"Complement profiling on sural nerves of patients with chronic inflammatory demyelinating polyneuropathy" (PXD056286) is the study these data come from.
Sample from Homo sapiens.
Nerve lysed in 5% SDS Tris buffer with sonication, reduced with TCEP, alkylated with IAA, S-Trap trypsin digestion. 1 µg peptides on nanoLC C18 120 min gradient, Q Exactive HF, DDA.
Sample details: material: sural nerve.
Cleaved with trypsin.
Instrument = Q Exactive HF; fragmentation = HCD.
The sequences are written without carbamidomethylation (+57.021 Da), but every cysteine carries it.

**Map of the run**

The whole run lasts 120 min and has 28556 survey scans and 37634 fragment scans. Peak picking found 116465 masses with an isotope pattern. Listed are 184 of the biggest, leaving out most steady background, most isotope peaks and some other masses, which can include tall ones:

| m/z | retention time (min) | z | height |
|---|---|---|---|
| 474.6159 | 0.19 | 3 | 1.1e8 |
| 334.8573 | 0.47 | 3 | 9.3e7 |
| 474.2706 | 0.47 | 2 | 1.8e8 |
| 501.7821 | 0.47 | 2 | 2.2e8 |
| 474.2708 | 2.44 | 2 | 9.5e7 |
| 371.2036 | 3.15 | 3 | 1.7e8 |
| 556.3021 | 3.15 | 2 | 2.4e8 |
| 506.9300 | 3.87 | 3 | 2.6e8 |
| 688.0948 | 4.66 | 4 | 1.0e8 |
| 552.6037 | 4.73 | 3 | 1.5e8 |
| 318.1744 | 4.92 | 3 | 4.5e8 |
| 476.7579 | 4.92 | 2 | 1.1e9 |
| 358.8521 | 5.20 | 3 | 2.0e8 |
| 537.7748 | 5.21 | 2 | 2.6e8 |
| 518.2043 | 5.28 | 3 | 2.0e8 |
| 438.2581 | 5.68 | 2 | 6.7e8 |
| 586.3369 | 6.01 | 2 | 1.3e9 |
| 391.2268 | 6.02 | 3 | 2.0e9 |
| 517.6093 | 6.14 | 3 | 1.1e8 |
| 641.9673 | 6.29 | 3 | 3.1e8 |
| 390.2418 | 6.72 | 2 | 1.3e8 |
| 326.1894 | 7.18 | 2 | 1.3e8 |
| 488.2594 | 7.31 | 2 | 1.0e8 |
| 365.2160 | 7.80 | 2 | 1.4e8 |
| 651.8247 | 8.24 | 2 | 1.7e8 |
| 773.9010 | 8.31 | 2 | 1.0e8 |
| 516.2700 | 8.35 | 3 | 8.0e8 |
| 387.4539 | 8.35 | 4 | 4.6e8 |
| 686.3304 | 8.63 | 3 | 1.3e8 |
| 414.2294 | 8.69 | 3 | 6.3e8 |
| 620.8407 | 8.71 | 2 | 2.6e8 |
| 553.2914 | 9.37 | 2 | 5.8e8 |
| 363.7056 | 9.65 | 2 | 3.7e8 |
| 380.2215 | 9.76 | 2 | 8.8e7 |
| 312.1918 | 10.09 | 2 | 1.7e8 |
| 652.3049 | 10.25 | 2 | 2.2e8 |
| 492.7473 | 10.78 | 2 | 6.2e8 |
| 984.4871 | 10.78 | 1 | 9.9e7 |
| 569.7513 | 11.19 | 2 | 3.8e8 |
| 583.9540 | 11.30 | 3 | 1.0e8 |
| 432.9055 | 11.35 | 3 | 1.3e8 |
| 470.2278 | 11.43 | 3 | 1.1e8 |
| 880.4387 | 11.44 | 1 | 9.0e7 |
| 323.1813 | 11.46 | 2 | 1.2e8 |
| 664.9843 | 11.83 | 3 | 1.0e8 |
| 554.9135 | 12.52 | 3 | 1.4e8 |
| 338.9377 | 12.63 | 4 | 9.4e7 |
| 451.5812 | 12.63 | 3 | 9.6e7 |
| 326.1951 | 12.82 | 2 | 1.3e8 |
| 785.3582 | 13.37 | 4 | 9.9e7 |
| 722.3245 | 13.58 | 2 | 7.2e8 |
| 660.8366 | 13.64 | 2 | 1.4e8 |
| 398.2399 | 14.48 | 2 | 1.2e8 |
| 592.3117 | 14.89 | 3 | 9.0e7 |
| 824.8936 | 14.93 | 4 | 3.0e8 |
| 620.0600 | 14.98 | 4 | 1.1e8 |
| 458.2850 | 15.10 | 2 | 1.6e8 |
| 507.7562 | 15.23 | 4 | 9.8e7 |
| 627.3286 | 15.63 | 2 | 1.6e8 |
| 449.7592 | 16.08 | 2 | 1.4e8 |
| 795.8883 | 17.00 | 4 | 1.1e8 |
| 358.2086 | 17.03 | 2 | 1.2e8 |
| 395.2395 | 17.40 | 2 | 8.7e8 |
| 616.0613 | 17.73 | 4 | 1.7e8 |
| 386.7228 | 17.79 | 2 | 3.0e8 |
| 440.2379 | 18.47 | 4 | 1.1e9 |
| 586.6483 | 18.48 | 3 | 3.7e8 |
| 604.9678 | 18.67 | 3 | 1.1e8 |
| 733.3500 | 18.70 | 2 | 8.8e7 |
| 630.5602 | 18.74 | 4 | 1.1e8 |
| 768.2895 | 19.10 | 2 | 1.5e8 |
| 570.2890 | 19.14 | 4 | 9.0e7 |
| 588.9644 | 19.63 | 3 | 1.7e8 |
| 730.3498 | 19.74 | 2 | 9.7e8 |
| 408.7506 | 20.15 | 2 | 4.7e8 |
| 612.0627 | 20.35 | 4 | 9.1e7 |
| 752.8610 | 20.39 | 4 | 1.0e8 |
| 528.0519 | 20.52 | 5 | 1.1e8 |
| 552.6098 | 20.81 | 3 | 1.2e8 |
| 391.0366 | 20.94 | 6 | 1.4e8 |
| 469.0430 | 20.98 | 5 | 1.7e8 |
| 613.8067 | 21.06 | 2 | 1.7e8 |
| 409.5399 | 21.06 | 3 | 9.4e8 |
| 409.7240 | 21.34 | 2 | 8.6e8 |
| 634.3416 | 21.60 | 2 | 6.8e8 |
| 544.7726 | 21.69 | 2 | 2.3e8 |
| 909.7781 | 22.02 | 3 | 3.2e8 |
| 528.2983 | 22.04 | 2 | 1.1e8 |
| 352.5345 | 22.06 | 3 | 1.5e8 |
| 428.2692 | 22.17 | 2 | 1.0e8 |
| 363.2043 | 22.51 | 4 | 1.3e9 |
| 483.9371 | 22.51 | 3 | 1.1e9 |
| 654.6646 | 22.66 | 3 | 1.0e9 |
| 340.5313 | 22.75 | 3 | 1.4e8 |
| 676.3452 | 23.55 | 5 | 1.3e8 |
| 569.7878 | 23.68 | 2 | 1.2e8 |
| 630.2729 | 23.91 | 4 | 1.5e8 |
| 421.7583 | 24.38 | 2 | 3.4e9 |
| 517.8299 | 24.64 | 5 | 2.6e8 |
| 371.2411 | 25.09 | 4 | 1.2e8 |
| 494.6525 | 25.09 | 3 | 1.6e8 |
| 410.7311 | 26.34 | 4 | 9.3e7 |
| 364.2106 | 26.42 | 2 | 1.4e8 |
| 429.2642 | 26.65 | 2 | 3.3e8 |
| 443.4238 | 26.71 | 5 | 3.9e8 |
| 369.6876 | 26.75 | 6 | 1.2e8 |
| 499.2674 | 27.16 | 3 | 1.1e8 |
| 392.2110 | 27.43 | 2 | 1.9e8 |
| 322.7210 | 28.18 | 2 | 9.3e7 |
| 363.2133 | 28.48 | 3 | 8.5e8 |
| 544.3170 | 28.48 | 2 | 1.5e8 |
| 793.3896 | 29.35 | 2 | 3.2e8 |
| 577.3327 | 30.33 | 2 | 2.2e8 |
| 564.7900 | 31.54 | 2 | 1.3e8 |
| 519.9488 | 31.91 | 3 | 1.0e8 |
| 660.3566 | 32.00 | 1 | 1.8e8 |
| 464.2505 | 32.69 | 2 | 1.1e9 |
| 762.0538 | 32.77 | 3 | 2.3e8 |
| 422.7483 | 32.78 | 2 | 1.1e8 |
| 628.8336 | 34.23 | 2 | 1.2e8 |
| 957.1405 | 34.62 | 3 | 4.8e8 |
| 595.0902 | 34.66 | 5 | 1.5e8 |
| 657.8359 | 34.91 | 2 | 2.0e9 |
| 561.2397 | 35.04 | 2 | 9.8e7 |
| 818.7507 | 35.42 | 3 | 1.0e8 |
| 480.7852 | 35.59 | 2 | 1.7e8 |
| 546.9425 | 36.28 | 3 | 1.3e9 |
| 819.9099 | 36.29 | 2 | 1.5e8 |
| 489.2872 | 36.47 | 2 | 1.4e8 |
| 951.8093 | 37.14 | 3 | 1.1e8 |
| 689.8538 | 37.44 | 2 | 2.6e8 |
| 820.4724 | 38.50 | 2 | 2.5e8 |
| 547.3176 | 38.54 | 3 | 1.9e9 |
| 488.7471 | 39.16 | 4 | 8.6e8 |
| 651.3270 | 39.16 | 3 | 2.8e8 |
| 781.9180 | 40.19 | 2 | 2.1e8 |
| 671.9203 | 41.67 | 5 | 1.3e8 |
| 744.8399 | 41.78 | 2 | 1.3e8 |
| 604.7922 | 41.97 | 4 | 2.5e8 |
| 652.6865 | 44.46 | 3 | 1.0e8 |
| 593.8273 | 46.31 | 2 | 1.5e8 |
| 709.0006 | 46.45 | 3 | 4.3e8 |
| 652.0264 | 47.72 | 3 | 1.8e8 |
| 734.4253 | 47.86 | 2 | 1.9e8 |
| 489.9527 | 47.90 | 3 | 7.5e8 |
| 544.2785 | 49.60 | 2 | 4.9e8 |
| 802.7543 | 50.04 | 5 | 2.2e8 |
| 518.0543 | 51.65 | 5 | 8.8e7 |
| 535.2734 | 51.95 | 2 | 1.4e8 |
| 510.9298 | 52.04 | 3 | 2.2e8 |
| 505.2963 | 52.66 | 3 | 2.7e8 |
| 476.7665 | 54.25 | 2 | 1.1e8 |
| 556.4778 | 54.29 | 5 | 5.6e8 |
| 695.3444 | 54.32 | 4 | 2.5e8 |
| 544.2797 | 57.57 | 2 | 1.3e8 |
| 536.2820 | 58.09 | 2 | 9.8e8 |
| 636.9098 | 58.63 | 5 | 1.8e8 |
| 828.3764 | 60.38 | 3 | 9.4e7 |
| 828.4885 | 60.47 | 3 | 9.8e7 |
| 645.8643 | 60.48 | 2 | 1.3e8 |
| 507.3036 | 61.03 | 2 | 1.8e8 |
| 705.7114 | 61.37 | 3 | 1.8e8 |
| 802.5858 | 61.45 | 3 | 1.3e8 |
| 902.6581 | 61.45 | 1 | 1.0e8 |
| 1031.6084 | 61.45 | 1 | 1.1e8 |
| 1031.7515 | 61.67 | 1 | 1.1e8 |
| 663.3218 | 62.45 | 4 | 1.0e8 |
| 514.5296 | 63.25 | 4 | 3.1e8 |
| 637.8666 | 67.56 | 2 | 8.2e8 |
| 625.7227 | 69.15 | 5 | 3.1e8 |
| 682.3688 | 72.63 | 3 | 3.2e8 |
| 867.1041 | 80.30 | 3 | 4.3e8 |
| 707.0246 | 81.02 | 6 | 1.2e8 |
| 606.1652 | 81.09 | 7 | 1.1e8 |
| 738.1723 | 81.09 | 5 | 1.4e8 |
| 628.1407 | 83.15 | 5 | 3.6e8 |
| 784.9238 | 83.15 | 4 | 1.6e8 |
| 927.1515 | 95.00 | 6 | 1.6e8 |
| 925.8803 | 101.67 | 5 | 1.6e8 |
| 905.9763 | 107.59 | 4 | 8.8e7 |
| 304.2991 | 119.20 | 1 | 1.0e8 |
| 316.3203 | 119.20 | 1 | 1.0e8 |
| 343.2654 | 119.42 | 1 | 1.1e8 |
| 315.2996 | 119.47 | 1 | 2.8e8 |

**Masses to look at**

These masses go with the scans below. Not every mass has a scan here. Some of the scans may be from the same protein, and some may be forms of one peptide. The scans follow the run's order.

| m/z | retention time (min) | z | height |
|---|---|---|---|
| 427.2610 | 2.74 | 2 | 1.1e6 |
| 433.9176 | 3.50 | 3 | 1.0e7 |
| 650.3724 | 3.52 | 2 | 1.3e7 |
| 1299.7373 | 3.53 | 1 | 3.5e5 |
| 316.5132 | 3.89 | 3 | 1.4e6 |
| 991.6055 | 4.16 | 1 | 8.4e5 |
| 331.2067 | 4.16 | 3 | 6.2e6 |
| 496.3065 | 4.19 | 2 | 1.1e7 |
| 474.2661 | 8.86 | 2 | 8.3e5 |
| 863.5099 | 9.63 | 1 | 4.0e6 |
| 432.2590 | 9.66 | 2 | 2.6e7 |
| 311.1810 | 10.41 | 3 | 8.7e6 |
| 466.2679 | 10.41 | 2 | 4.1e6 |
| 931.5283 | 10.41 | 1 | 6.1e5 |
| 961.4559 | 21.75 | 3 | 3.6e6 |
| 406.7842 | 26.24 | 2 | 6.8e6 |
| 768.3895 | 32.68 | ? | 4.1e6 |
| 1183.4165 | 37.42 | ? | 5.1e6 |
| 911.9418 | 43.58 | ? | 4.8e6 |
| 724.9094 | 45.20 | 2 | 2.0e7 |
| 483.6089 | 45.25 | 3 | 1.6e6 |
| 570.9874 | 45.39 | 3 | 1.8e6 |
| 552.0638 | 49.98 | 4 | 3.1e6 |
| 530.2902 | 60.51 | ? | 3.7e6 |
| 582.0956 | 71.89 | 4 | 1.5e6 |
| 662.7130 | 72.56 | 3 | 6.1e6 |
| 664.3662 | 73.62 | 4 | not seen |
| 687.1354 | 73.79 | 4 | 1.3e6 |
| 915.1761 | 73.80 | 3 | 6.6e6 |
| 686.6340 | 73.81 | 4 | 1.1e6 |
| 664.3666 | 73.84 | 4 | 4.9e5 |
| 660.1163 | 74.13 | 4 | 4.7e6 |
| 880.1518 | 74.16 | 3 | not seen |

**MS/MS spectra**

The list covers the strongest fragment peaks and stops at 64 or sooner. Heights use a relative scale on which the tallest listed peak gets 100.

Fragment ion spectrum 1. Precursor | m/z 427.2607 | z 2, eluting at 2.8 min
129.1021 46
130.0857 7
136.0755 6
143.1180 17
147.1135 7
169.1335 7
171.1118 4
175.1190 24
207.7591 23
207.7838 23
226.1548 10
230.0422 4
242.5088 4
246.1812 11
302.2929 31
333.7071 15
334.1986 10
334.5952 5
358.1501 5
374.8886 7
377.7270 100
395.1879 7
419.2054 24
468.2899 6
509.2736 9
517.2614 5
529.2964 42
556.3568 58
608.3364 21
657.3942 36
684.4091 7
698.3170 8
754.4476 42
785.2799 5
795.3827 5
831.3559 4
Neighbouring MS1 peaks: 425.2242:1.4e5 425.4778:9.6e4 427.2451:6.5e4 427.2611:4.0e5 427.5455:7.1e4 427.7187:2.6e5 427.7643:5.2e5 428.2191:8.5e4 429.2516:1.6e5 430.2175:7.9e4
Likeliest peptide: VPKGPEVK [0.99]
Source protein: Periaxin (PRX, Q9BXM0)
Assignments:
* 377.7270 = y7 2+
* 129.1021 = y1-H2O
* 529.2964 = y5
* 754.4476 = y7
* 657.3942 = y6
* 608.3364 = b6
* 246.1812 = y2
* 226.1548 = int. PK
* 509.2736 = int. PKGPE
* 169.1335 = a2
* 147.1135 = y1
* 130.0857 = y1-NH3

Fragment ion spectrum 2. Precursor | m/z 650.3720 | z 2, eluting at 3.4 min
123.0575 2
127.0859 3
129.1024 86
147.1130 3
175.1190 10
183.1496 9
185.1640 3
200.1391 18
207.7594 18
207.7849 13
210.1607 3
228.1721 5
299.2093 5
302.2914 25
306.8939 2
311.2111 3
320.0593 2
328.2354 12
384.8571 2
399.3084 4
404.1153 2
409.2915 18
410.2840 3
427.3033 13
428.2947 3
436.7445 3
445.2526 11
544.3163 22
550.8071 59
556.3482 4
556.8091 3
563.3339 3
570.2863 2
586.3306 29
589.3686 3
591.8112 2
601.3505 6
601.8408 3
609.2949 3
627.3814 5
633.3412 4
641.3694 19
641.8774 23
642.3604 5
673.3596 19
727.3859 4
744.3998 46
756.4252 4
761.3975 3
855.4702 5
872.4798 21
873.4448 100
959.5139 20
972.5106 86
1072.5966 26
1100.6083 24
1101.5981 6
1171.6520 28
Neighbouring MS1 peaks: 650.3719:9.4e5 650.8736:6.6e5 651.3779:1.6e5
Likeliest peptide: KAKVEAEVAAGAR [0.99]
Source protein: Periaxin (PRX, Q9BXM0)
Assignments:
* 873.4448 = y9
* 972.5106 = y10
* 550.8071 = y11 2+
* 744.3998 = y8
* 586.3306 = y12 2+
* 1171.6520 = y12
* 1100.6083 = y11
* 544.3163 = y6
* 641.3694 = prec-H2O 2+
* 673.3596 = y7
* 409.2915 = b4-H2O
* 200.1391 = b2
* 427.3033 = b4
* 328.2354 = b3
* 445.2526 = y5
* 175.1190 = y1
* 228.1721 = int. KV
* 299.2093 = int. AKV
* 627.3814 = b6
* 556.3482 = b5
* 756.4252 = b7
* 399.3084 = a4
* 311.2111 = b3-NH3

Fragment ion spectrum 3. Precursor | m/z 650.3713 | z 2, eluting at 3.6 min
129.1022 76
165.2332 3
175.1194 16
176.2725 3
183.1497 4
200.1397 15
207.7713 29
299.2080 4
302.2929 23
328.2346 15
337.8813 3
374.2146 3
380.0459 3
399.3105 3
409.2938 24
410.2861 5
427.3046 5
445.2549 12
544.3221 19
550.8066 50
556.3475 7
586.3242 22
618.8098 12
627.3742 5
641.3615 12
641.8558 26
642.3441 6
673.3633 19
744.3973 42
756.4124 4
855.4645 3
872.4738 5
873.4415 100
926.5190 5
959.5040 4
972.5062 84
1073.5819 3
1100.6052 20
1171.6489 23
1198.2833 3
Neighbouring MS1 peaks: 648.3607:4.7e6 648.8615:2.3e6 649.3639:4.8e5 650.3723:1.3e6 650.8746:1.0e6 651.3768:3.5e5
The same precursor as scan 2 and at about the same time. The peaks in common include that scan's y7, y8, y9, y10, y11, y11 2+, y12 and y12 2+.
Likeliest peptide: KAKVEAEVAAGAR [0.99]
Source protein: Periaxin (PRX, Q9BXM0)
Assignments:
* 873.4415 = y9
* 972.5062 = y10
* 550.8066 = y11 2+
* 744.3973 = y8
* 641.8558 = prec-NH3 2+
* 409.2938 = b4-H2O
* 1171.6489 = y12
* 586.3242 = y12 2+
* 1100.6052 = y11
* 673.3633 = y7
* 544.3221 = y6
* 175.1194 = y1
* 200.1397 = b2
* 328.2346 = b3
* 445.2549 = y5
* 641.3615 = prec-H2O 2+
* 556.3475 = b5
* 427.3046 = b4
* 926.5190 = b9
* 627.3742 = b6
* 299.2080 = int. AKV
* 756.4124 = b7
* 374.2146 = y4
* 399.3105 = a4

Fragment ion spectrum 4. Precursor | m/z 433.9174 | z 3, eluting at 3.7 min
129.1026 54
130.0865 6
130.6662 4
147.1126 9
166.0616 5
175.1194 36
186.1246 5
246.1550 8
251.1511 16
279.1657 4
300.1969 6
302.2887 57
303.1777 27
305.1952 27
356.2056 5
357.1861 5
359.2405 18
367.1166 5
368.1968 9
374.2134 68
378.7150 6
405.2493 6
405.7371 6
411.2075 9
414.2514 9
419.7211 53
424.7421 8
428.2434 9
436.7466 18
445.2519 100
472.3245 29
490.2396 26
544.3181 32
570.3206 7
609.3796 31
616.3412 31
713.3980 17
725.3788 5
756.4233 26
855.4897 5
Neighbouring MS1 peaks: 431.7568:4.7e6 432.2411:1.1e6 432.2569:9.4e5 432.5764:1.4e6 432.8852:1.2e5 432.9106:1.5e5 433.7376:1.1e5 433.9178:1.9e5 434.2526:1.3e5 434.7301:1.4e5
The same neutral mass as scan 2, at another charge and at about the same time. The peaks in common include that scan's b7, y1, y5 and y6.
Likeliest peptide: KAKVEAEVAAGAR [0.99]
Source protein: Periaxin (PRX, Q9BXM0)
Assignments:
* 445.2519 = y5
* 374.2134 = y4
* 175.1194 = y1
* 544.3181 = y6
* 303.1777 = y3
* 756.4233 = b7
* 246.1550 = y2
* 378.7150 = b7 2+
* 356.2056 = y4-H2O
* 855.4897 = b8
* 357.1861 = y4-NH3

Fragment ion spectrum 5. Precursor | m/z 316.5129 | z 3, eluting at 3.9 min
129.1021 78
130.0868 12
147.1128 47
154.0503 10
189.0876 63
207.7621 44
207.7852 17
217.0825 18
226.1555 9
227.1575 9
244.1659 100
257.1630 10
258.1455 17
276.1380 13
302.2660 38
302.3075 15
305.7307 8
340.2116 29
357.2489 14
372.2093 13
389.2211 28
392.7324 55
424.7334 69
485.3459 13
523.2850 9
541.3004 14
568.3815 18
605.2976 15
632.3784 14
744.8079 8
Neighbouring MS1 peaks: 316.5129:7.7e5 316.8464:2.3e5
Likeliest peptide: VSEM[+15.9949]KLPK [0.99]
Source protein: Periaxin (PRX, Q9BXM0)
Assignments:
* 244.1659 = y2
* 129.1021 = y1-H2O
* 424.7334 = y7 2+
* 392.7324 = y7-CH4SO 2+
* 147.1128 = y1
* 389.2211 = int. M[+15.9949]KL
* 568.3815 = y5-CH4SO
* 357.2489 = y3
* 632.3784 = y5
* 372.2093 = y6-H2O 2+
* 485.3459 = y4
* 130.0868 = y1-NH3
* 226.1555 = y2-H2O

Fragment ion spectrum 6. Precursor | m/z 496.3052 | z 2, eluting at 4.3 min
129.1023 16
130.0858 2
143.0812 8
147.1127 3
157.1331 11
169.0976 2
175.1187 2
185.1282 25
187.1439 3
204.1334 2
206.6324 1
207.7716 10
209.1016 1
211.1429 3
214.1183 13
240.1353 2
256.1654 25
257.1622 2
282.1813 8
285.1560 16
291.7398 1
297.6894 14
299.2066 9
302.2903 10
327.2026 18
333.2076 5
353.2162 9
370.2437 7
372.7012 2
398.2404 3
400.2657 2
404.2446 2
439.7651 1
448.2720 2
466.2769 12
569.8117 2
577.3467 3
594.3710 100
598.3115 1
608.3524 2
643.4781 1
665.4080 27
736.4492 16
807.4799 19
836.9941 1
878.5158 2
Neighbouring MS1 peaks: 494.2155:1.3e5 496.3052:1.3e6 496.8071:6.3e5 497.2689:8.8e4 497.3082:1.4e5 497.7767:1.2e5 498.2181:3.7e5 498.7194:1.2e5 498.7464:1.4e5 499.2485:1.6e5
Likeliest peptide: LAAAAPPPRK [0.99]
Source protein: Periaxin (PRX, Q9BXM0)
Assignments:
* 594.3710 = y5
* 665.4080 = y6
* 185.1282 = b2
* 256.1654 = b3
* 807.4799 = y8
* 327.2026 = b4
* 736.4492 = y7
* 285.1560 = int. AAAA
* 129.1023 = y1-H2O
* 297.6894 = y5 2+
* 214.1183 = int. AAA
* 157.1331 = a2
* 299.2066 = a4
* 143.0812 = int. AA
* 370.2437 = a5
* 333.2076 = y6 2+
* 577.3467 = y5-NH3
* 147.1127 = y1
* 398.2404 = b5
* 169.0976 = int. AP
* 878.5158 = y9
* 240.1353 = int. AAP
* 130.0858 = y1-NH3
* 400.2657 = y3
* 404.2446 = y8 2+
* 439.7651 = y9 2+

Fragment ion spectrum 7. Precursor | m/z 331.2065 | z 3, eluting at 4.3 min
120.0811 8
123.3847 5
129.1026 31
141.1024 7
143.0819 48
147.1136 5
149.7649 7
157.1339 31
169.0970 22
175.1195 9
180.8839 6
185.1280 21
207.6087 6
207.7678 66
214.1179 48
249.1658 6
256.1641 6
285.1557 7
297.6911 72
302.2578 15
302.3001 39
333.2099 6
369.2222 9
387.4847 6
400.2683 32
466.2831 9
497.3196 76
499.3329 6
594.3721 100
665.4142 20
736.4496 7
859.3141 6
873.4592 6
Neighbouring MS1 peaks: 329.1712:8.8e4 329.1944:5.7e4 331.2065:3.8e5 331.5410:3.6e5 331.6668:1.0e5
The same neutral mass as scan 6, at another charge and at about the same time. The peaks in common include scan 6's b3, y1, y3, y5, y5 2+, y6, y6 2+ and y7.
Likeliest peptide: LAAAAPPPRK [0.99]
Source protein: Periaxin (PRX, Q9BXM0)
Assignments:
* 594.3721 = y5
* 497.3196 = y4
* 297.6911 = y5 2+
* 143.0819 = int. AA
* 214.1179 = int. AAA
* 400.2683 = y3
* 129.1026 = y1-H2O
* 157.1339 = a2
* 169.0970 = int. AP
* 185.1280 = b2
* 665.4142 = y6
* 736.4496 = y7
* 285.1557 = int. AAAA
* 141.1024 = int. AP-CO
* 333.2099 = y6 2+
* 256.1641 = b3
* 249.1658 = y4 2+
* 147.1136 = y1

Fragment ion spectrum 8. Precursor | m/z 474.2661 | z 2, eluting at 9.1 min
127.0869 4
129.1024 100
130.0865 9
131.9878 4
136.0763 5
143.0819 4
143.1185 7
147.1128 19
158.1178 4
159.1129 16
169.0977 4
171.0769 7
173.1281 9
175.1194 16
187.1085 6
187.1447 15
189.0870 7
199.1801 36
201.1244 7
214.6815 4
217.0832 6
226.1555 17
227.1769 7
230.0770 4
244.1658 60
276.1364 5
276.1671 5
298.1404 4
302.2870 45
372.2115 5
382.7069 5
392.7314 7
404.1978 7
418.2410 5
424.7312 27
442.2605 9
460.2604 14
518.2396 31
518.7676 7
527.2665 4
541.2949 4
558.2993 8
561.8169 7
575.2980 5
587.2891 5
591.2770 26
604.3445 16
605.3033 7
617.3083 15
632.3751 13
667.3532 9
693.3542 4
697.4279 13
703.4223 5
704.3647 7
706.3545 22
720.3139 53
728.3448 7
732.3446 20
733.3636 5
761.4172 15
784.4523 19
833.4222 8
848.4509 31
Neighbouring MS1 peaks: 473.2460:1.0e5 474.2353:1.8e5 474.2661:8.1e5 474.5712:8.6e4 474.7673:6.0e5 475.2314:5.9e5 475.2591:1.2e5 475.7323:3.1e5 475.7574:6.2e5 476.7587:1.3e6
Same neutral mass as scan 5, in a different charge state, but 5 min later. The peaks in common include that scan's y1, y2, y5 and y7 2+.
Likeliest peptide: VSEM[+15.9949]KLPK [0.99]
Source protein: Periaxin (PRX, Q9BXM0)
Assignments:
* 129.1024 = y1-H2O
* 244.1658 = y2
* 848.4509 = y7
* 424.7312 = y7 2+
* 591.2770 = b5
* 784.4523 = y7-CH4SO
* 147.1128 = y1
* 226.1555 = y2-H2O
* 159.1129 = a2
* 761.4172 = y6
* 697.4279 = y6-CH4SO
* 632.3751 = y5
* 130.0865 = y1-NH3
* 392.7314 = y7-CH4SO 2+
* 704.3647 = b6
* 187.1085 = b2
* 372.2115 = y6-H2O 2+
* 169.0977 = b2-H2O
* 298.1404 = b3-H2O
Further peaks fit a co-eluting peptide: KMTVTDQVNCPK [z=3] - y3 404.1978, b4 460.2604, y4 518.2396, y5 617.3083

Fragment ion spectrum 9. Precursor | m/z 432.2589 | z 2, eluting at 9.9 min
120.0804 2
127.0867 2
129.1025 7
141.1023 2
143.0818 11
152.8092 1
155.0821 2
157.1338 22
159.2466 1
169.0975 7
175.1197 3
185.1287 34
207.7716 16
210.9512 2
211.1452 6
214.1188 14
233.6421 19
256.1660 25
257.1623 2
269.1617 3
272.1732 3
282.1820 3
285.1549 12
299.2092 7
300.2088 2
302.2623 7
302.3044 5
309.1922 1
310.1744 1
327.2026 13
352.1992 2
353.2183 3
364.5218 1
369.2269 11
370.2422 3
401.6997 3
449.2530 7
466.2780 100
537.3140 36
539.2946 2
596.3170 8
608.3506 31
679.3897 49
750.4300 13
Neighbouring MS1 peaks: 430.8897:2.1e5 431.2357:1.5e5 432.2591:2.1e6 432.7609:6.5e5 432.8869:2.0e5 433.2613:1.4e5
Relative to scan 6, this peptide measures about 128.09 Da lighter. Shared peaks include that scan's b2, b3 and b4. Moved by the same mass, divided by the ion's charge: that scan's y3 to 272.1732 (y2 here), y5 to 466.2780 (y4 here), y5 2+ to 233.6421 (y4 2+ here), y6 to 537.3140 (y5 here), y6 2+ to 269.1617 (y5 2+ here).
Likeliest peptide: LAAAAPPPR [0.99]
Source protein: Periaxin (PRX, Q9BXM0)
Assignments:
* 466.2780 = y4
* 679.3897 = y7
* 537.3140 = y5
* 185.1287 = b2
* 608.3506 = y6
* 256.1660 = b3
* 157.1338 = a2
* 233.6421 = y4 2+
* 214.1188 = int. AAA
* 327.2026 = b4
* 750.4300 = y8
* 285.1549 = int. AAAA
* 369.2269 = y3
* 143.0818 = int. AA
* 169.0975 = int. AP
* 449.2530 = y4-NH3
* 299.2092 = a4
* 272.1732 = y2
* 269.1617 = y5 2+
* 175.1197 = y1
* 141.1023 = int. AP-CO
* 352.1992 = y3-NH3
* 309.1922 = b4-H2O

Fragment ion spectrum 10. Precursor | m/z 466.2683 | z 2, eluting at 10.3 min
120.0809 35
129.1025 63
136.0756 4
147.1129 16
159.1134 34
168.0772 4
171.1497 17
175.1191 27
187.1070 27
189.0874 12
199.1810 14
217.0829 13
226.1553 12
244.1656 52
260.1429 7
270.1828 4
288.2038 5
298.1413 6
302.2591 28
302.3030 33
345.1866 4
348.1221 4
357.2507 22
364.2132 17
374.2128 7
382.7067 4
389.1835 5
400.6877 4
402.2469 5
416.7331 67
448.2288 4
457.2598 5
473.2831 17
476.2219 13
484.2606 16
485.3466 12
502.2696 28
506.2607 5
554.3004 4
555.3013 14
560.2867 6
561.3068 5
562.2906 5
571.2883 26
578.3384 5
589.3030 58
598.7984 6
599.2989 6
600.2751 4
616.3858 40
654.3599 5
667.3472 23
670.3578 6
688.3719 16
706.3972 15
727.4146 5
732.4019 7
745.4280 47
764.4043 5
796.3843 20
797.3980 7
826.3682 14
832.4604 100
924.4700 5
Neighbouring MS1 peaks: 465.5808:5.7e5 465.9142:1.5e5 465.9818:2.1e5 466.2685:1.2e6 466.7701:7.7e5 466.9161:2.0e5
Relative to scan 5, this peptide measures about 15.99 Da lighter. Shared peaks include that scan's y1, y2, y3 and y4. Shifted by that mass, divided by the ion's charge: scan 5's y5 to 616.3858, y7 2+ to 416.7331.
Likeliest peptide: VSEMKLPK [0.99]
Source protein: Periaxin (PRX, Q9BXM0)
Assignments:
* 832.4604 = y7
* 416.7331 = y7 2+
* 129.1025 = y1-H2O
* 244.1656 = y2
* 745.4280 = y6
* 616.3858 = y5
* 159.1134 = a2
* 502.2696 = int. EMKL
* 187.1070 = b2
* 357.2507 = y3
* 364.2132 = y6-H2O 2+
* 147.1129 = y1
* 688.3719 = b6
* 217.0829 = int. SE
* 189.0874 = int. SE-CO
* 485.3466 = y4
* 226.1553 = y2-H2O
* 260.1429 = int. MK
* 298.1413 = b3-H2O
* 670.3578 = b6-H2O
* 457.2598 = prec-H2O 2+
* 727.4146 = y6-H2O
* 389.1835 = int. EMK
* 348.1221 = int. SEM

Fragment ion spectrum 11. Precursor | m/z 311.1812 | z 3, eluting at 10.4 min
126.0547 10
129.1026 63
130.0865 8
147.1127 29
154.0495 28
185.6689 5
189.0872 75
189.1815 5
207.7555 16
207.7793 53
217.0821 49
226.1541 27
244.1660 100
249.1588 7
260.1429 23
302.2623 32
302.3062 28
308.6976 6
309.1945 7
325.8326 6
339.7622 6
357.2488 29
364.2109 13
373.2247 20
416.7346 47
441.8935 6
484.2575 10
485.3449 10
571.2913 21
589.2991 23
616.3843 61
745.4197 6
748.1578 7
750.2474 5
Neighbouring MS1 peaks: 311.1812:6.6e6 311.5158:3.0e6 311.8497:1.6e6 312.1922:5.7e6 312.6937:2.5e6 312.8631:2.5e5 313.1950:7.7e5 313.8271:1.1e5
The same neutral mass as scan 10, in a different charge state and at about the same time. Recurring here: scan 10's y1, y2, y3, y4, y5, y6 and y7 2+.
Likeliest peptide: VSEMKLPK [0.99]
Source protein: Periaxin (PRX, Q9BXM0)
Assignments:
* 244.1660 = y2
* 129.1026 = y1-H2O
* 616.3843 = y5
* 416.7346 = y7 2+
* 357.2488 = y3
* 147.1127 = y1
* 226.1541 = y2-H2O
* 373.2247 = int. MKL
* 364.2109 = y6-H2O 2+
* 485.3449 = y4
* 130.0865 = y1-NH3
* 308.6976 = y5 2+
* 745.4197 = y6

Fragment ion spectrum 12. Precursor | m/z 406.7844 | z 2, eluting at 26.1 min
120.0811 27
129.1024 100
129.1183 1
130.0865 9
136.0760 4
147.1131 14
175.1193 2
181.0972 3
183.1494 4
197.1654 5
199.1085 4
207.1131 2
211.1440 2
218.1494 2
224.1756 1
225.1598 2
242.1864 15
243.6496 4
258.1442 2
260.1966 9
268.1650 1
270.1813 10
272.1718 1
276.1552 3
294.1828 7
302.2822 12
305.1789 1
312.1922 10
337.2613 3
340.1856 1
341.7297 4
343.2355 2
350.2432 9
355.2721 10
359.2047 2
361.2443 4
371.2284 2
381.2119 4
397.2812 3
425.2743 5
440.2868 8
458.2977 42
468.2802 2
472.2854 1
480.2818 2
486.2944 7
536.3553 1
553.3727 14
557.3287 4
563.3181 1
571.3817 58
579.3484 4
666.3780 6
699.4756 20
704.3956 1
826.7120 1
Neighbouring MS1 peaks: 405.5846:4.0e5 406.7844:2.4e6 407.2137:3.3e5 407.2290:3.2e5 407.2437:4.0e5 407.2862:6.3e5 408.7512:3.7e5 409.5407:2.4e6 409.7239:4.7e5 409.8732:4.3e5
Likeliest peptide: LKLPTIK [0.99]
Source protein: Periaxin (PRX, Q9BXM0)
Assignments:
* 129.1024 = y1-H2O
* 571.3817 = y5
* 458.2977 = y4
* 699.4756 = y6
* 242.1864 = b2
* 147.1131 = y1
* 553.3727 = b5
* 355.2721 = b3
* 312.1922 = int. LPT
* 350.2432 = y6 2+
* 260.1966 = y2
* 130.0865 = y1-NH3
* 440.2868 = y4-H2O
* 294.1828 = int. LPT-H2O
* 425.2743 = int. LPTI
* 183.1494 = int. LP-CO
* 341.7297 = y6-NH3 2+
* 361.2443 = y3
* 199.1085 = int. PT
* 337.2613 = b3-H2O
* 181.0972 = int. PT-H2O
* 211.1440 = int. LP
* 225.1598 = b2-NH3
* 343.2355 = y3-H2O
* 218.1494 = b4-NH3 2+
* 224.1756 = b2-H2O
Further peaks fit a co-eluting peptide: FSVVYAK [z=2] - y3 381.2119, y4 480.2818, y5 579.3484, y6 666.3780

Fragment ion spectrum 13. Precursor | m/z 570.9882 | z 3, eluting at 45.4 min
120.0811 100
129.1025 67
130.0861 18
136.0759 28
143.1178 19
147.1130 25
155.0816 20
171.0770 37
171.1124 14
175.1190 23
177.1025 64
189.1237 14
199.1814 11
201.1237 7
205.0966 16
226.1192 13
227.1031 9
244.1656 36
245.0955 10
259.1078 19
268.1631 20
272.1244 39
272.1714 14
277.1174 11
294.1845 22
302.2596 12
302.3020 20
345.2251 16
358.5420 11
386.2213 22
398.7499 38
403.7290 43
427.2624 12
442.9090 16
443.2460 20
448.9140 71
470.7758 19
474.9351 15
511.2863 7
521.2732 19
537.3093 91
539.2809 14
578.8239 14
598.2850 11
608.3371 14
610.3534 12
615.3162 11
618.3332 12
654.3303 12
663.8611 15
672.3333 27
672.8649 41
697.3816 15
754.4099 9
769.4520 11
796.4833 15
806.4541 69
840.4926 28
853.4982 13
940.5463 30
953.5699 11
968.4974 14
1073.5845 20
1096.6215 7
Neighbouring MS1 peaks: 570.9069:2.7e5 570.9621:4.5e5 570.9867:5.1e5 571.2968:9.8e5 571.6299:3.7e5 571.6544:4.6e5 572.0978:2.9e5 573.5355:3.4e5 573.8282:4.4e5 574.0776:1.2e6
Likeliest peptide: M[+15.9949]PSLGIGVSGPEVKVPK [0.99]
Source protein: Periaxin (PRX, Q9BXM0)
Assignments:
* 129.1025 = y1-H2O
* 398.7499 = y7 2+
* 244.1656 = y2
* 940.5463 = y9
* 672.3333 = b7
* 147.1130 = y1
* 470.7758 = y9 2+
* 130.0861 = y1-NH3
* 796.4833 = y7
* 608.3371 = b7-CH4SO
* 427.2624 = y8 2+
* 654.3303 = b7-H2O
* 615.3162 = b6
* 245.0955 = b2

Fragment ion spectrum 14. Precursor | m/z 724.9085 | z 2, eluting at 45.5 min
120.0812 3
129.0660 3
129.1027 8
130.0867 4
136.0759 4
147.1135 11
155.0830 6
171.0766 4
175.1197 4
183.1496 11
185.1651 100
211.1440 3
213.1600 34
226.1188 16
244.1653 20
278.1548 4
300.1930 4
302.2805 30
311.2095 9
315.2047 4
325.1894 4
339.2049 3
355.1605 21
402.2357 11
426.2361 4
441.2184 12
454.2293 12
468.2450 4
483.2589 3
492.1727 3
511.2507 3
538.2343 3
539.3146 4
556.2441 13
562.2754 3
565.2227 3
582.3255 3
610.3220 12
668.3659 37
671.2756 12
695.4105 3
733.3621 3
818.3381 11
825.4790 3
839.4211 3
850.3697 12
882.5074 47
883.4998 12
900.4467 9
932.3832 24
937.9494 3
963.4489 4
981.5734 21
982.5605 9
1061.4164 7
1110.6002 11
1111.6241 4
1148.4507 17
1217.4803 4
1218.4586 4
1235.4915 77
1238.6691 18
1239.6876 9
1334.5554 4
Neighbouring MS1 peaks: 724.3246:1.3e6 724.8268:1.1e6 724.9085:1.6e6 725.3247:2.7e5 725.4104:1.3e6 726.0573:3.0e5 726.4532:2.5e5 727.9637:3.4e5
Likeliest peptide: LPGAEVGVPQVSAPK [0.99]
Source protein: Periaxin (PRX, Q9BXM0)
Assignments:
* 882.5074 = y9
* 668.3659 = y14 2+
* 355.1605 = int. PGAE
* 981.5734 = y10
* 244.1653 = y2
* 1238.6691 = y13
* 226.1188 = int. PGA
* 454.2293 = int. PGAEV
* 1110.6002 = y11
* 147.1135 = y1
* 183.1496 = a2
* 402.2357 = y4
* 311.2095 = a4
* 129.1027 = y1-H2O
* 468.2450 = b5
* 315.2047 = y3
* 130.0867 = y1-NH3
* 325.1894 = int. VPQ
* 825.4790 = y8
* 483.2589 = int. PQVSA
* 211.1440 = b2
* 511.2507 = int. PGAEVG
* 339.2049 = b4
* 582.3255 = y12-H2O 2+
Further peaks fit a co-eluting peptide: LVSSENFDDYMK [z=2] - b2 213.1600, y2 278.1548, b3 300.1930, y3 441.2184, y4 556.2441, y6 818.3381, y7 932.3832, y9 1148.4507, y10 1235.4915, y11 1334.5554

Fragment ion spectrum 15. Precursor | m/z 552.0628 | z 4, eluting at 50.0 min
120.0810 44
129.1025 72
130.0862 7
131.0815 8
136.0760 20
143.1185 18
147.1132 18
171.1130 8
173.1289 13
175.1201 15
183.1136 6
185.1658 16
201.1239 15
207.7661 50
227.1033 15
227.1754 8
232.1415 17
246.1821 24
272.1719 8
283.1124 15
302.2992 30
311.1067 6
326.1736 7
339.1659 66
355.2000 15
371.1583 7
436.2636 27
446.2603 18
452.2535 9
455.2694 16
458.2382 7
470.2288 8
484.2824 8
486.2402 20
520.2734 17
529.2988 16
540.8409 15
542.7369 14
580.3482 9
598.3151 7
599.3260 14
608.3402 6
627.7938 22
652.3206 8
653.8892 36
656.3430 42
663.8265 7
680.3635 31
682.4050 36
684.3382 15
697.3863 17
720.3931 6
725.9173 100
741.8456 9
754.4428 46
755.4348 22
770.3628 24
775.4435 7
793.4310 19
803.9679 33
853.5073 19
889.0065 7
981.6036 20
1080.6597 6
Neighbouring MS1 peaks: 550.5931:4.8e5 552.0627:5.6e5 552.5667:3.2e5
Compared with scan 1, this peptide measures about 1351.72 Da heavier. Shared peaks include that scan's y1, y2, y5 and y7.
Likeliest peptide: MPSLGIGVSGPEVKVPKGPEVK [0.99]
Source protein: Periaxin (PRX, Q9BXM0)
Assignments:
* 725.9173 = y14 2+
* 129.1025 = y1-H2O
* 754.4428 = y7
* 656.3430 = b7
* 682.4050 = y13 2+
* 653.8892 = y12 2+
* 803.9679 = y16 2+
* 436.2636 = y12 3+
* 246.1821 = y2
* 486.2402 = b5
* 981.6036 = y9
* 853.5073 = y8
* 143.1185 = int. LG-CO
* 147.1132 = y1
* 455.2694 = y13 3+
* 529.2988 = y5
* 227.1033 = int. PE
* 355.2000 = int. PSLG
* 540.8409 = y10 2+
* 201.1239 = int. SL
* 599.3260 = b6
* 173.1289 = int. SL-CO
* 484.2824 = y14 3+
* 171.1130 = int. LG
* 371.1583 = int. SGPE
* 775.4435 = y15 2+
* 130.0862 = y1-NH3
* 326.1736 = int. PEV
* 889.0065 = y18 2+
* 183.1136 = int. SL-H2O
* 608.3402 = int. PKGPEV
* 1080.6597 = y10

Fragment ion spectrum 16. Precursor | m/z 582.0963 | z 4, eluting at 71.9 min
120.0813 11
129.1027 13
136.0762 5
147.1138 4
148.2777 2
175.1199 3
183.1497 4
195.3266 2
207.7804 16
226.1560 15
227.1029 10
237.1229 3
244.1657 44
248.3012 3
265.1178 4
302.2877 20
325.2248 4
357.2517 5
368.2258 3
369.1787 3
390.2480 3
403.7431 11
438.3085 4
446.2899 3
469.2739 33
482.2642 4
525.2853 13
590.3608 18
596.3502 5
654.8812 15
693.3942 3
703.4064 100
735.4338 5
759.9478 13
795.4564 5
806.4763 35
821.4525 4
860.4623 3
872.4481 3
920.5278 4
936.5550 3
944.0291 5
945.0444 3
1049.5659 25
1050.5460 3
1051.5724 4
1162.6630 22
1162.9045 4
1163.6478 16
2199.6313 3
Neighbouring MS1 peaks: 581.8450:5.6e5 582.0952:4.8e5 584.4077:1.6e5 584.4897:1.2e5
Likeliest peptide: LPKVPEAALPEVRLPEVELPK picked at isotope +1 [0.90]
Source protein: Periaxin (PRX, Q9BXM0)
Assignments:
* 703.4064 = y12 2+
* 244.1657 = y2
* 806.4763 = b8
* 469.2739 = y12 3+
* 590.3608 = y10 2+
* 226.1560 = y2-H2O
* 654.8812 = y11 2+
* 759.9478 = y13 2+
* 129.1027 = y1-H2O
* 403.7431 = b8 2+
* 227.1029 = int. PE
* 735.4338 = b7
* 795.4564 = y14 2+
* 357.2517 = y3
* 944.0291 = y17 2+
* 325.2248 = int. PKV
* 183.1497 = a2
* 482.2642 = int. PEAAL
* 438.3085 = b4
* 147.1138 = y1
* 368.2258 = b7 2+
* 369.1787 = int. PEAA

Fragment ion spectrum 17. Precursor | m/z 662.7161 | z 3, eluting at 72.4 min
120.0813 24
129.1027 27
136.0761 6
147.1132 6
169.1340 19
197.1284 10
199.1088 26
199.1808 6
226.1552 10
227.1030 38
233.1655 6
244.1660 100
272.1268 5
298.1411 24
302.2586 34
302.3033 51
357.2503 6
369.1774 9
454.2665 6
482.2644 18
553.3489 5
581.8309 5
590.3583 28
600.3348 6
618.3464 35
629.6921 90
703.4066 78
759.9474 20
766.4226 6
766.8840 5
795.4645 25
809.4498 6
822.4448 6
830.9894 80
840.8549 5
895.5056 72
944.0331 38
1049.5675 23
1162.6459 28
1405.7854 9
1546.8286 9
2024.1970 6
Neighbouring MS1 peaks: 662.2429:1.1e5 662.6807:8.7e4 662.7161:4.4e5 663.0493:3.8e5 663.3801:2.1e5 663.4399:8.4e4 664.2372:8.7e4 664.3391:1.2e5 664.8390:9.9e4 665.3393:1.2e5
Likeliest peptide: VPEAALPEVRLPEVELPK [0.99]
Source protein: Periaxin (PRX, Q9BXM0)
Assignments:
* 244.1660 = y2
* 629.6921 = y17 3+
* 830.9894 = y15 2+
* 703.4066 = y12 2+
* 895.5056 = y16 2+
* 227.1030 = int. PE
* 944.0331 = y17 2+
* 590.3583 = y10 2+
* 129.1027 = y1-H2O
* 199.1088 = int. PE-CO
* 795.4645 = y14 2+
* 298.1411 = int. PEA
* 759.9474 = y13 2+
* 169.1340 = a2
* 482.2644 = int. PEAAL
* 226.1552 = y2-H2O
* 197.1284 = b2
* 369.1774 = int. PEAA
* 147.1132 = y1
* 357.2503 = y3

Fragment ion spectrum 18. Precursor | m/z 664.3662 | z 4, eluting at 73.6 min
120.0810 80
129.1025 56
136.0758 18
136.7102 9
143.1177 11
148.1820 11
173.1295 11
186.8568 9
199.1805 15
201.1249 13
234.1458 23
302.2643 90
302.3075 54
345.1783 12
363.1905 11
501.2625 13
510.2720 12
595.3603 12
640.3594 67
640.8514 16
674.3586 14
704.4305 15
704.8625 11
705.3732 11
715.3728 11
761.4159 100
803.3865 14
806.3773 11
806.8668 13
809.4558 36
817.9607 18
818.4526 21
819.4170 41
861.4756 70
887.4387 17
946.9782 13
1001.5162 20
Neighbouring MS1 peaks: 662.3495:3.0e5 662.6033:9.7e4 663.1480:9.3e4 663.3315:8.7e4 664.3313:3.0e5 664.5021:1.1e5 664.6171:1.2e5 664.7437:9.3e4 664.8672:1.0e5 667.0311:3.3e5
Likeliest peptide: LRM[+15.9949]PTFGLSLLEPRPAAPEVVESK picked at isotope +1 [0.60]; else LRMP[+15.9949]TFGLSLLEPRPAAPEVVESK picked at isotope +1 [0.25]
Too few site-determining ions to place the modification firmly.
Source protein: Periaxin (PRX, Q9BXM0)
Assignments (top candidate):
* 761.4159 = y14 2+
* 120.0810 = imm. F
* 861.4756 = y16 2+
* 640.3594 = y12 2+
* 129.1025 = y1-H2O
* 819.4170 = b7
* 809.4558 = y15-NH3 2+
* 234.1458 = y2
* 1001.5162 = b9-H2O
* 817.9607 = y15 2+
* 201.1249 = int. LS
* 501.2625 = b9-H2O 2+
* 345.1783 = y3-H2O
* 510.2720 = b9 2+
* 704.8625 = y13 2+
* 173.1295 = int. LS-CO
* 363.1905 = y3

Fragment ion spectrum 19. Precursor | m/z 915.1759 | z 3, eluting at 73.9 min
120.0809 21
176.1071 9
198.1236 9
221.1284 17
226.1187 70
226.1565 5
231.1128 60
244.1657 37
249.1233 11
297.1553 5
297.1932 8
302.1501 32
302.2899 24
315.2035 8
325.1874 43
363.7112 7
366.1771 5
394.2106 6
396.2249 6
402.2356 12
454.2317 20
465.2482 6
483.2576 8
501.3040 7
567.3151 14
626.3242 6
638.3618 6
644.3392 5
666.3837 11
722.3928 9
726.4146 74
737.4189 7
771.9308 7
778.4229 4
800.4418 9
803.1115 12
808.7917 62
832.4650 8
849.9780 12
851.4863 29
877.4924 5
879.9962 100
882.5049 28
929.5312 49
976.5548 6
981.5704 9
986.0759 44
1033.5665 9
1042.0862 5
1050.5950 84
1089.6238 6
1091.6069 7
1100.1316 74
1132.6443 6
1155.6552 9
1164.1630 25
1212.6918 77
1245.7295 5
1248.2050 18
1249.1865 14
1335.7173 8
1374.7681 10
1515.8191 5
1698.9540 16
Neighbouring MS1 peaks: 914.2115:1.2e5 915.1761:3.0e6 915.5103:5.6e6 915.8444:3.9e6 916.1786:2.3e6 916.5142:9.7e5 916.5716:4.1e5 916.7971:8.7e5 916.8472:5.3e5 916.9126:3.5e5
Compared with scan 14, the neutral mass is about 1294.70 Da heavier. The peaks in common include scan 14's y2, y3, y4, y9 and y10.
Likeliest peptide: FTAPQVELVGPRLPGAEVGVPQVSAPK [0.99]
Source protein: Periaxin (PRX, Q9BXM0)
Assignments:
* 879.9962 = y18 2+
* 1050.5950 = y21 2+
* 1212.6918 = y24 2+
* 1100.1316 = y22 2+
* 726.4146 = y7
* 226.1187 = int. PQ
* 808.7917 = y24 3+
* 231.1128 = b2-H2O
* 929.5312 = y19 2+
* 986.0759 = y20 2+
* 325.1874 = int. PQV
* 244.1657 = y2
* 302.1501 = b3-H2O
* 851.4863 = y17 2+
* 882.5049 = y9
* 1164.1630 = y23 2+
* 120.0809 = imm. F
* 454.2317 = int. PQVE
* 1248.2050 = y25 2+
* 221.1284 = a2
* 567.3151 = int. PQVEL
* 402.2356 = y4
* 249.1233 = b2
* 666.3837 = int. PQVELV
* 981.5704 = y10
* 1155.6552 = y23-NH3 2+
* 198.1236 = int. PQ-CO
* 1335.7173 = y14
* 483.2576 = int. PQVSA
* 315.2035 = y3
* 297.1932 = y3-H2O
* 501.3040 = y5
* 363.7112 = y7 2+
* 1091.6069 = y22-NH3 2+
* 396.2249 = int. APQV
* 626.3242 = b6-H2O
* 297.1553 = int. APQ
* 1042.0862 = y21-NH3 2+
* 226.1565 = y2-H2O
* 644.3392 = b6

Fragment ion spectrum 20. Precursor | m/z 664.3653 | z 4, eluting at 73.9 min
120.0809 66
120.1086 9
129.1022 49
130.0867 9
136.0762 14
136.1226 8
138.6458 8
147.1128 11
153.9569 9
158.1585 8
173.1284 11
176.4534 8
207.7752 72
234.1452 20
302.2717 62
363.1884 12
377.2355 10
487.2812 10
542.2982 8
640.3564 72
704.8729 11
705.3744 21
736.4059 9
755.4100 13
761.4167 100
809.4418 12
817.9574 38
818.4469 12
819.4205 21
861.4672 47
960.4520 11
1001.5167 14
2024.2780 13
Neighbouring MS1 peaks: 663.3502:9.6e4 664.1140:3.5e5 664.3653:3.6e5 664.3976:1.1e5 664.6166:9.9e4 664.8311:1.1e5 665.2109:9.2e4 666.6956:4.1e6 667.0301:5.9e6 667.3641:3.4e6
Likeliest peptide: LRM[+15.9949]PTFGLSLLEPRPAAPEVVESK picked at isotope +1 [0.60]; else LRMP[+15.9949]TFGLSLLEPRPAAPEVVESK picked at isotope +1 [0.25]
Too few site-determining ions to place the modification firmly.
Source protein: Periaxin (PRX, Q9BXM0)
Assignments (top candidate):
* 761.4167 = y14 2+
* 640.3564 = y12 2+
* 120.0809 = imm. F
* 129.1022 = y1-H2O
* 861.4672 = y16 2+
* 817.9574 = y15 2+
* 819.4205 = b7
* 705.3744 = y13 2+ isotope
* 234.1452 = y2
* 1001.5167 = b9-H2O
* 809.4418 = y15-NH3 2+
* 363.1884 = y3
* 147.1128 = y1
* 704.8729 = y13 2+
* 130.0867 = y1-NH3
* 736.4059 = b13 2+

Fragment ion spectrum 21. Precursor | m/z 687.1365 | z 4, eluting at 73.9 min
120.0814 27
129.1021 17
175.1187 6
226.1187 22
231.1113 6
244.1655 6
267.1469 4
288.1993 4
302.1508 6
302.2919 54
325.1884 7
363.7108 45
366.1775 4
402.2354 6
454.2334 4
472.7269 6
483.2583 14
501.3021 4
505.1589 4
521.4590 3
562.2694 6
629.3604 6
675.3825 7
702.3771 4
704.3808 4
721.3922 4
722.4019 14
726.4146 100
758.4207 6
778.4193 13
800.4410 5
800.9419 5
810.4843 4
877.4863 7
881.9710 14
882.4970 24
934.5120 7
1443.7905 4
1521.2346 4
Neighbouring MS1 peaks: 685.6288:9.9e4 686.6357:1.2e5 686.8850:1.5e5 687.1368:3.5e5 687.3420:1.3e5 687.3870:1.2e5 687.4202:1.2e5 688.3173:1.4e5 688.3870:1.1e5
Likeliest peptide: FTAPQVELVGPRLPGAEVGVPQVSAPK picked at isotope +2 [0.90]
Source protein: Periaxin (PRX, Q9BXM0)
Assignments:
* 726.4146 = y7
* 363.7108 = y7 2+
* 120.0814 = imm. F
* 882.4970 = y9
* 226.1187 = int. PQ
* 129.1021 = y1-H2O
* 881.9710 = b17 2+
* 483.2583 = int. PQVSA
* 325.1884 = int. PQV
* 231.1113 = b2-H2O
* 244.1655 = y2
* 402.2354 = y4
* 302.1508 = b3-H2O
* 629.3604 = y6
* 501.3021 = y5

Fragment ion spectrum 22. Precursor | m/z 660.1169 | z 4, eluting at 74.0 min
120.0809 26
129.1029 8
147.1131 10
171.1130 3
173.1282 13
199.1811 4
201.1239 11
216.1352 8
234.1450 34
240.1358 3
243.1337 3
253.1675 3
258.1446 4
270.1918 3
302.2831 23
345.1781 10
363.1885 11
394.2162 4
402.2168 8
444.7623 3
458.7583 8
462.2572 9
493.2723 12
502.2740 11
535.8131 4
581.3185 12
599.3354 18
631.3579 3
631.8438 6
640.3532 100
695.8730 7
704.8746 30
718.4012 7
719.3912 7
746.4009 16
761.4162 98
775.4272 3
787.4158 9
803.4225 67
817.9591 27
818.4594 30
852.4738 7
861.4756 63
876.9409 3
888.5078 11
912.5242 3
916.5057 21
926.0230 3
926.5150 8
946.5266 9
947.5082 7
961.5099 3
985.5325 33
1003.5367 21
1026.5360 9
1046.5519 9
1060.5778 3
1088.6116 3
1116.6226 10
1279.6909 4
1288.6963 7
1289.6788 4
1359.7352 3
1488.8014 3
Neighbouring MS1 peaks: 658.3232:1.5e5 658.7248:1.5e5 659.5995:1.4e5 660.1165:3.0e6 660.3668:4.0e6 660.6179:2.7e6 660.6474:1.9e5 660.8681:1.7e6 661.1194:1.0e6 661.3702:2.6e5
Likeliest peptide: LRMPTFGLSLLEPRPAAPEVVESK [0.99]
Source protein: Periaxin (PRX, Q9BXM0)
Assignments:
* 640.3532 = y12 2+
* 761.4162 = y14 2+
* 803.4225 = b7
* 861.4756 = y16 2+
* 234.1450 = y2
* 985.5325 = b9-H2O
* 818.4594 = y15 2+ isotope
* 704.8746 = y13 2+
* 817.9591 = y15 2+
* 120.0809 = imm. F
* 916.5057 = b8
* 1003.5367 = b9
* 599.3354 = b5
* 746.4009 = b6
* 581.3185 = b5-H2O
* 493.2723 = b9-H2O 2+
* 888.5078 = a8
* 363.1885 = y3
* 502.2740 = b9 2+
* 201.1239 = b3 2+
* 147.1131 = y1
* 345.1781 = y3-H2O
* 1116.6226 = b10
* 946.5266 = y18 2+
* 1026.5360 = y10
* 462.2572 = y4
* 787.4158 = y7
* 402.2168 = b7 2+
* 458.7583 = b8 2+
* 216.1352 = y2-H2O
* 129.1029 = y1-H2O
* 719.3912 = b13-H2O 2+
* 695.8730 = y13-H2O 2+
* 852.4738 = y16-H2O 2+
* 631.8438 = y12-NH3 2+
* 394.2162 = y7 2+
* 1279.6909 = y12
* 258.1446 = int. GLS
* 926.0230 = b17 2+
* 253.1675 = b2-NH3
* 270.1918 = b2
* 171.1130 = int. GL
* 1088.6116 = b20 2+
* 240.1358 = int. PAA
* 243.1337 = int. LE
* 631.3579 = y18 3+
* 775.4272 = a7

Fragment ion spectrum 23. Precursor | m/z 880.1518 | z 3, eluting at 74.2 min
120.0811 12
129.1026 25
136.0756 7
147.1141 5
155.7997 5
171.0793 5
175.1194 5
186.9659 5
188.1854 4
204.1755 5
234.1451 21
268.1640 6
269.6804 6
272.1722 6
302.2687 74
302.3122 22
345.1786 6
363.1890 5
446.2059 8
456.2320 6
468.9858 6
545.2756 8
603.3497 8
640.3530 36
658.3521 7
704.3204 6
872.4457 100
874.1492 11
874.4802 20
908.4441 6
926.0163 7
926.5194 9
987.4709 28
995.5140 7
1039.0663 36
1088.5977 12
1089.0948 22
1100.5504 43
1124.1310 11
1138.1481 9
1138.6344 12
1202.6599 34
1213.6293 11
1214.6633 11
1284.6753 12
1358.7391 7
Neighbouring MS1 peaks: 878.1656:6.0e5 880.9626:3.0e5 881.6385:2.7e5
Likeliest peptide: LRMPTFGLSLLEPRPAAPEVVESK picked at isotope +1 [0.90]
Source protein: Periaxin (PRX, Q9BXM0)
Assignments:
* 640.3530 = y12 2+
* 1039.0663 = b19 2+
* 1202.6599 = b22 2+
* 129.1026 = y1-H2O
* 1089.0948 = b20 2+ isotope
* 234.1451 = y2
* 874.4802 = prec-NH3 3+ isotope
* 1088.5977 = b20 2+
* 120.0811 = imm. F
* 874.1492 = prec-NH3 3+
* 926.5194 = b17 2+ isotope
* 1138.1481 = b21 2+
* 1358.7391 = b12
* 926.0163 = b17 2+
* 345.1786 = y3-H2O
* 147.1141 = y1
* 363.1890 = y3

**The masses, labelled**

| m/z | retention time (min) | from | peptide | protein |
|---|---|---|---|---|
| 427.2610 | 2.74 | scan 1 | VPKGPEVK | PRX |
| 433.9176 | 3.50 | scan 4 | KAKVEAEVAAGAR | PRX |
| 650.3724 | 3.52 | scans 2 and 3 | KAKVEAEVAAGAR | PRX |
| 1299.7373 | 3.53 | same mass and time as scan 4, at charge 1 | KAKVEAEVAAGAR | PRX |
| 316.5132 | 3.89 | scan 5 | VSEM[+15.9949]KLPK | PRX |
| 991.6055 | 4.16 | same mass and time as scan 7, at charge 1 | LAAAAPPPRK | PRX |
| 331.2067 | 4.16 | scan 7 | LAAAAPPPRK | PRX |
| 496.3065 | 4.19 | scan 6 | LAAAAPPPRK | PRX |
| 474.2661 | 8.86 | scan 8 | VSEM[+15.9949]KLPK | PRX |
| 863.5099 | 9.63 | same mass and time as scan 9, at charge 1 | LAAAAPPPR | PRX |
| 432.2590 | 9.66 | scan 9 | LAAAAPPPR | PRX |
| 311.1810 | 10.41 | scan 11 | VSEMKLPK | PRX |
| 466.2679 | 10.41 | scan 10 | VSEMKLPK | PRX |
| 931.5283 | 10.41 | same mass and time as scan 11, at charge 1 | VSEMKLPK | PRX |
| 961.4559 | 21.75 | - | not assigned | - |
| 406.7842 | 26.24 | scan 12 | LKLPTIK | PRX |
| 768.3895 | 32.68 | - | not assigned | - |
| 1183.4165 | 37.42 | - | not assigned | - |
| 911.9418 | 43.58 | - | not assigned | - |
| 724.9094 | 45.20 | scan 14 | LPGAEVGVPQVSAPK | PRX |
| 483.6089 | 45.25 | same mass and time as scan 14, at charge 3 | LPGAEVGVPQVSAPK | PRX |
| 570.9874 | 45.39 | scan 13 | M[+15.9949]PSLGIGVSGPEVKVPK | PRX |
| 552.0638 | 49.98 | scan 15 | MPSLGIGVSGPEVKVPKGPEVK | PRX |
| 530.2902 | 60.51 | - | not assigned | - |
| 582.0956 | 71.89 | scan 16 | LPKVPEAALPEVRLPEVELPK picked at isotope +1 | PRX |
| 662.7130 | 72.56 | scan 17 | VPEAALPEVRLPEVELPK | PRX |
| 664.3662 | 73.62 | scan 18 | LRM[+15.9949]PTFGLSLLEPRPAAPEVVESK picked at isotope +1 (site uncertain) | PRX |
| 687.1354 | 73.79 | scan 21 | FTAPQVELVGPRLPGAEVGVPQVSAPK picked at isotope +2 | PRX |
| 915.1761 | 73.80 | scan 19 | FTAPQVELVGPRLPGAEVGVPQVSAPK | PRX |
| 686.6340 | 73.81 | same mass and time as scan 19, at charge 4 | FTAPQVELVGPRLPGAEVGVPQVSAPK | PRX |
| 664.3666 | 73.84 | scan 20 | LRM[+15.9949]PTFGLSLLEPRPAAPEVVESK picked at isotope +1 (site uncertain) | PRX |
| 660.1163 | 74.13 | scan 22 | LRMPTFGLSLLEPRPAAPEVVESK | PRX |
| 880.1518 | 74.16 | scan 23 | LRMPTFGLSLLEPRPAAPEVVESK picked at isotope +1 | PRX |

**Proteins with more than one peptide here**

- Scans 1, 2, 3, 4, 5, 6, 7, 8, 9, 10, 11, 12, 13, 14, 15, 16, 17, 18, 19, 20, 21, 22 and 23: 13 peptides of Periaxin (PRX, Q9BXM0). These scans cover residues 207-255, 391-443 and 452-480 of its 1461 residues.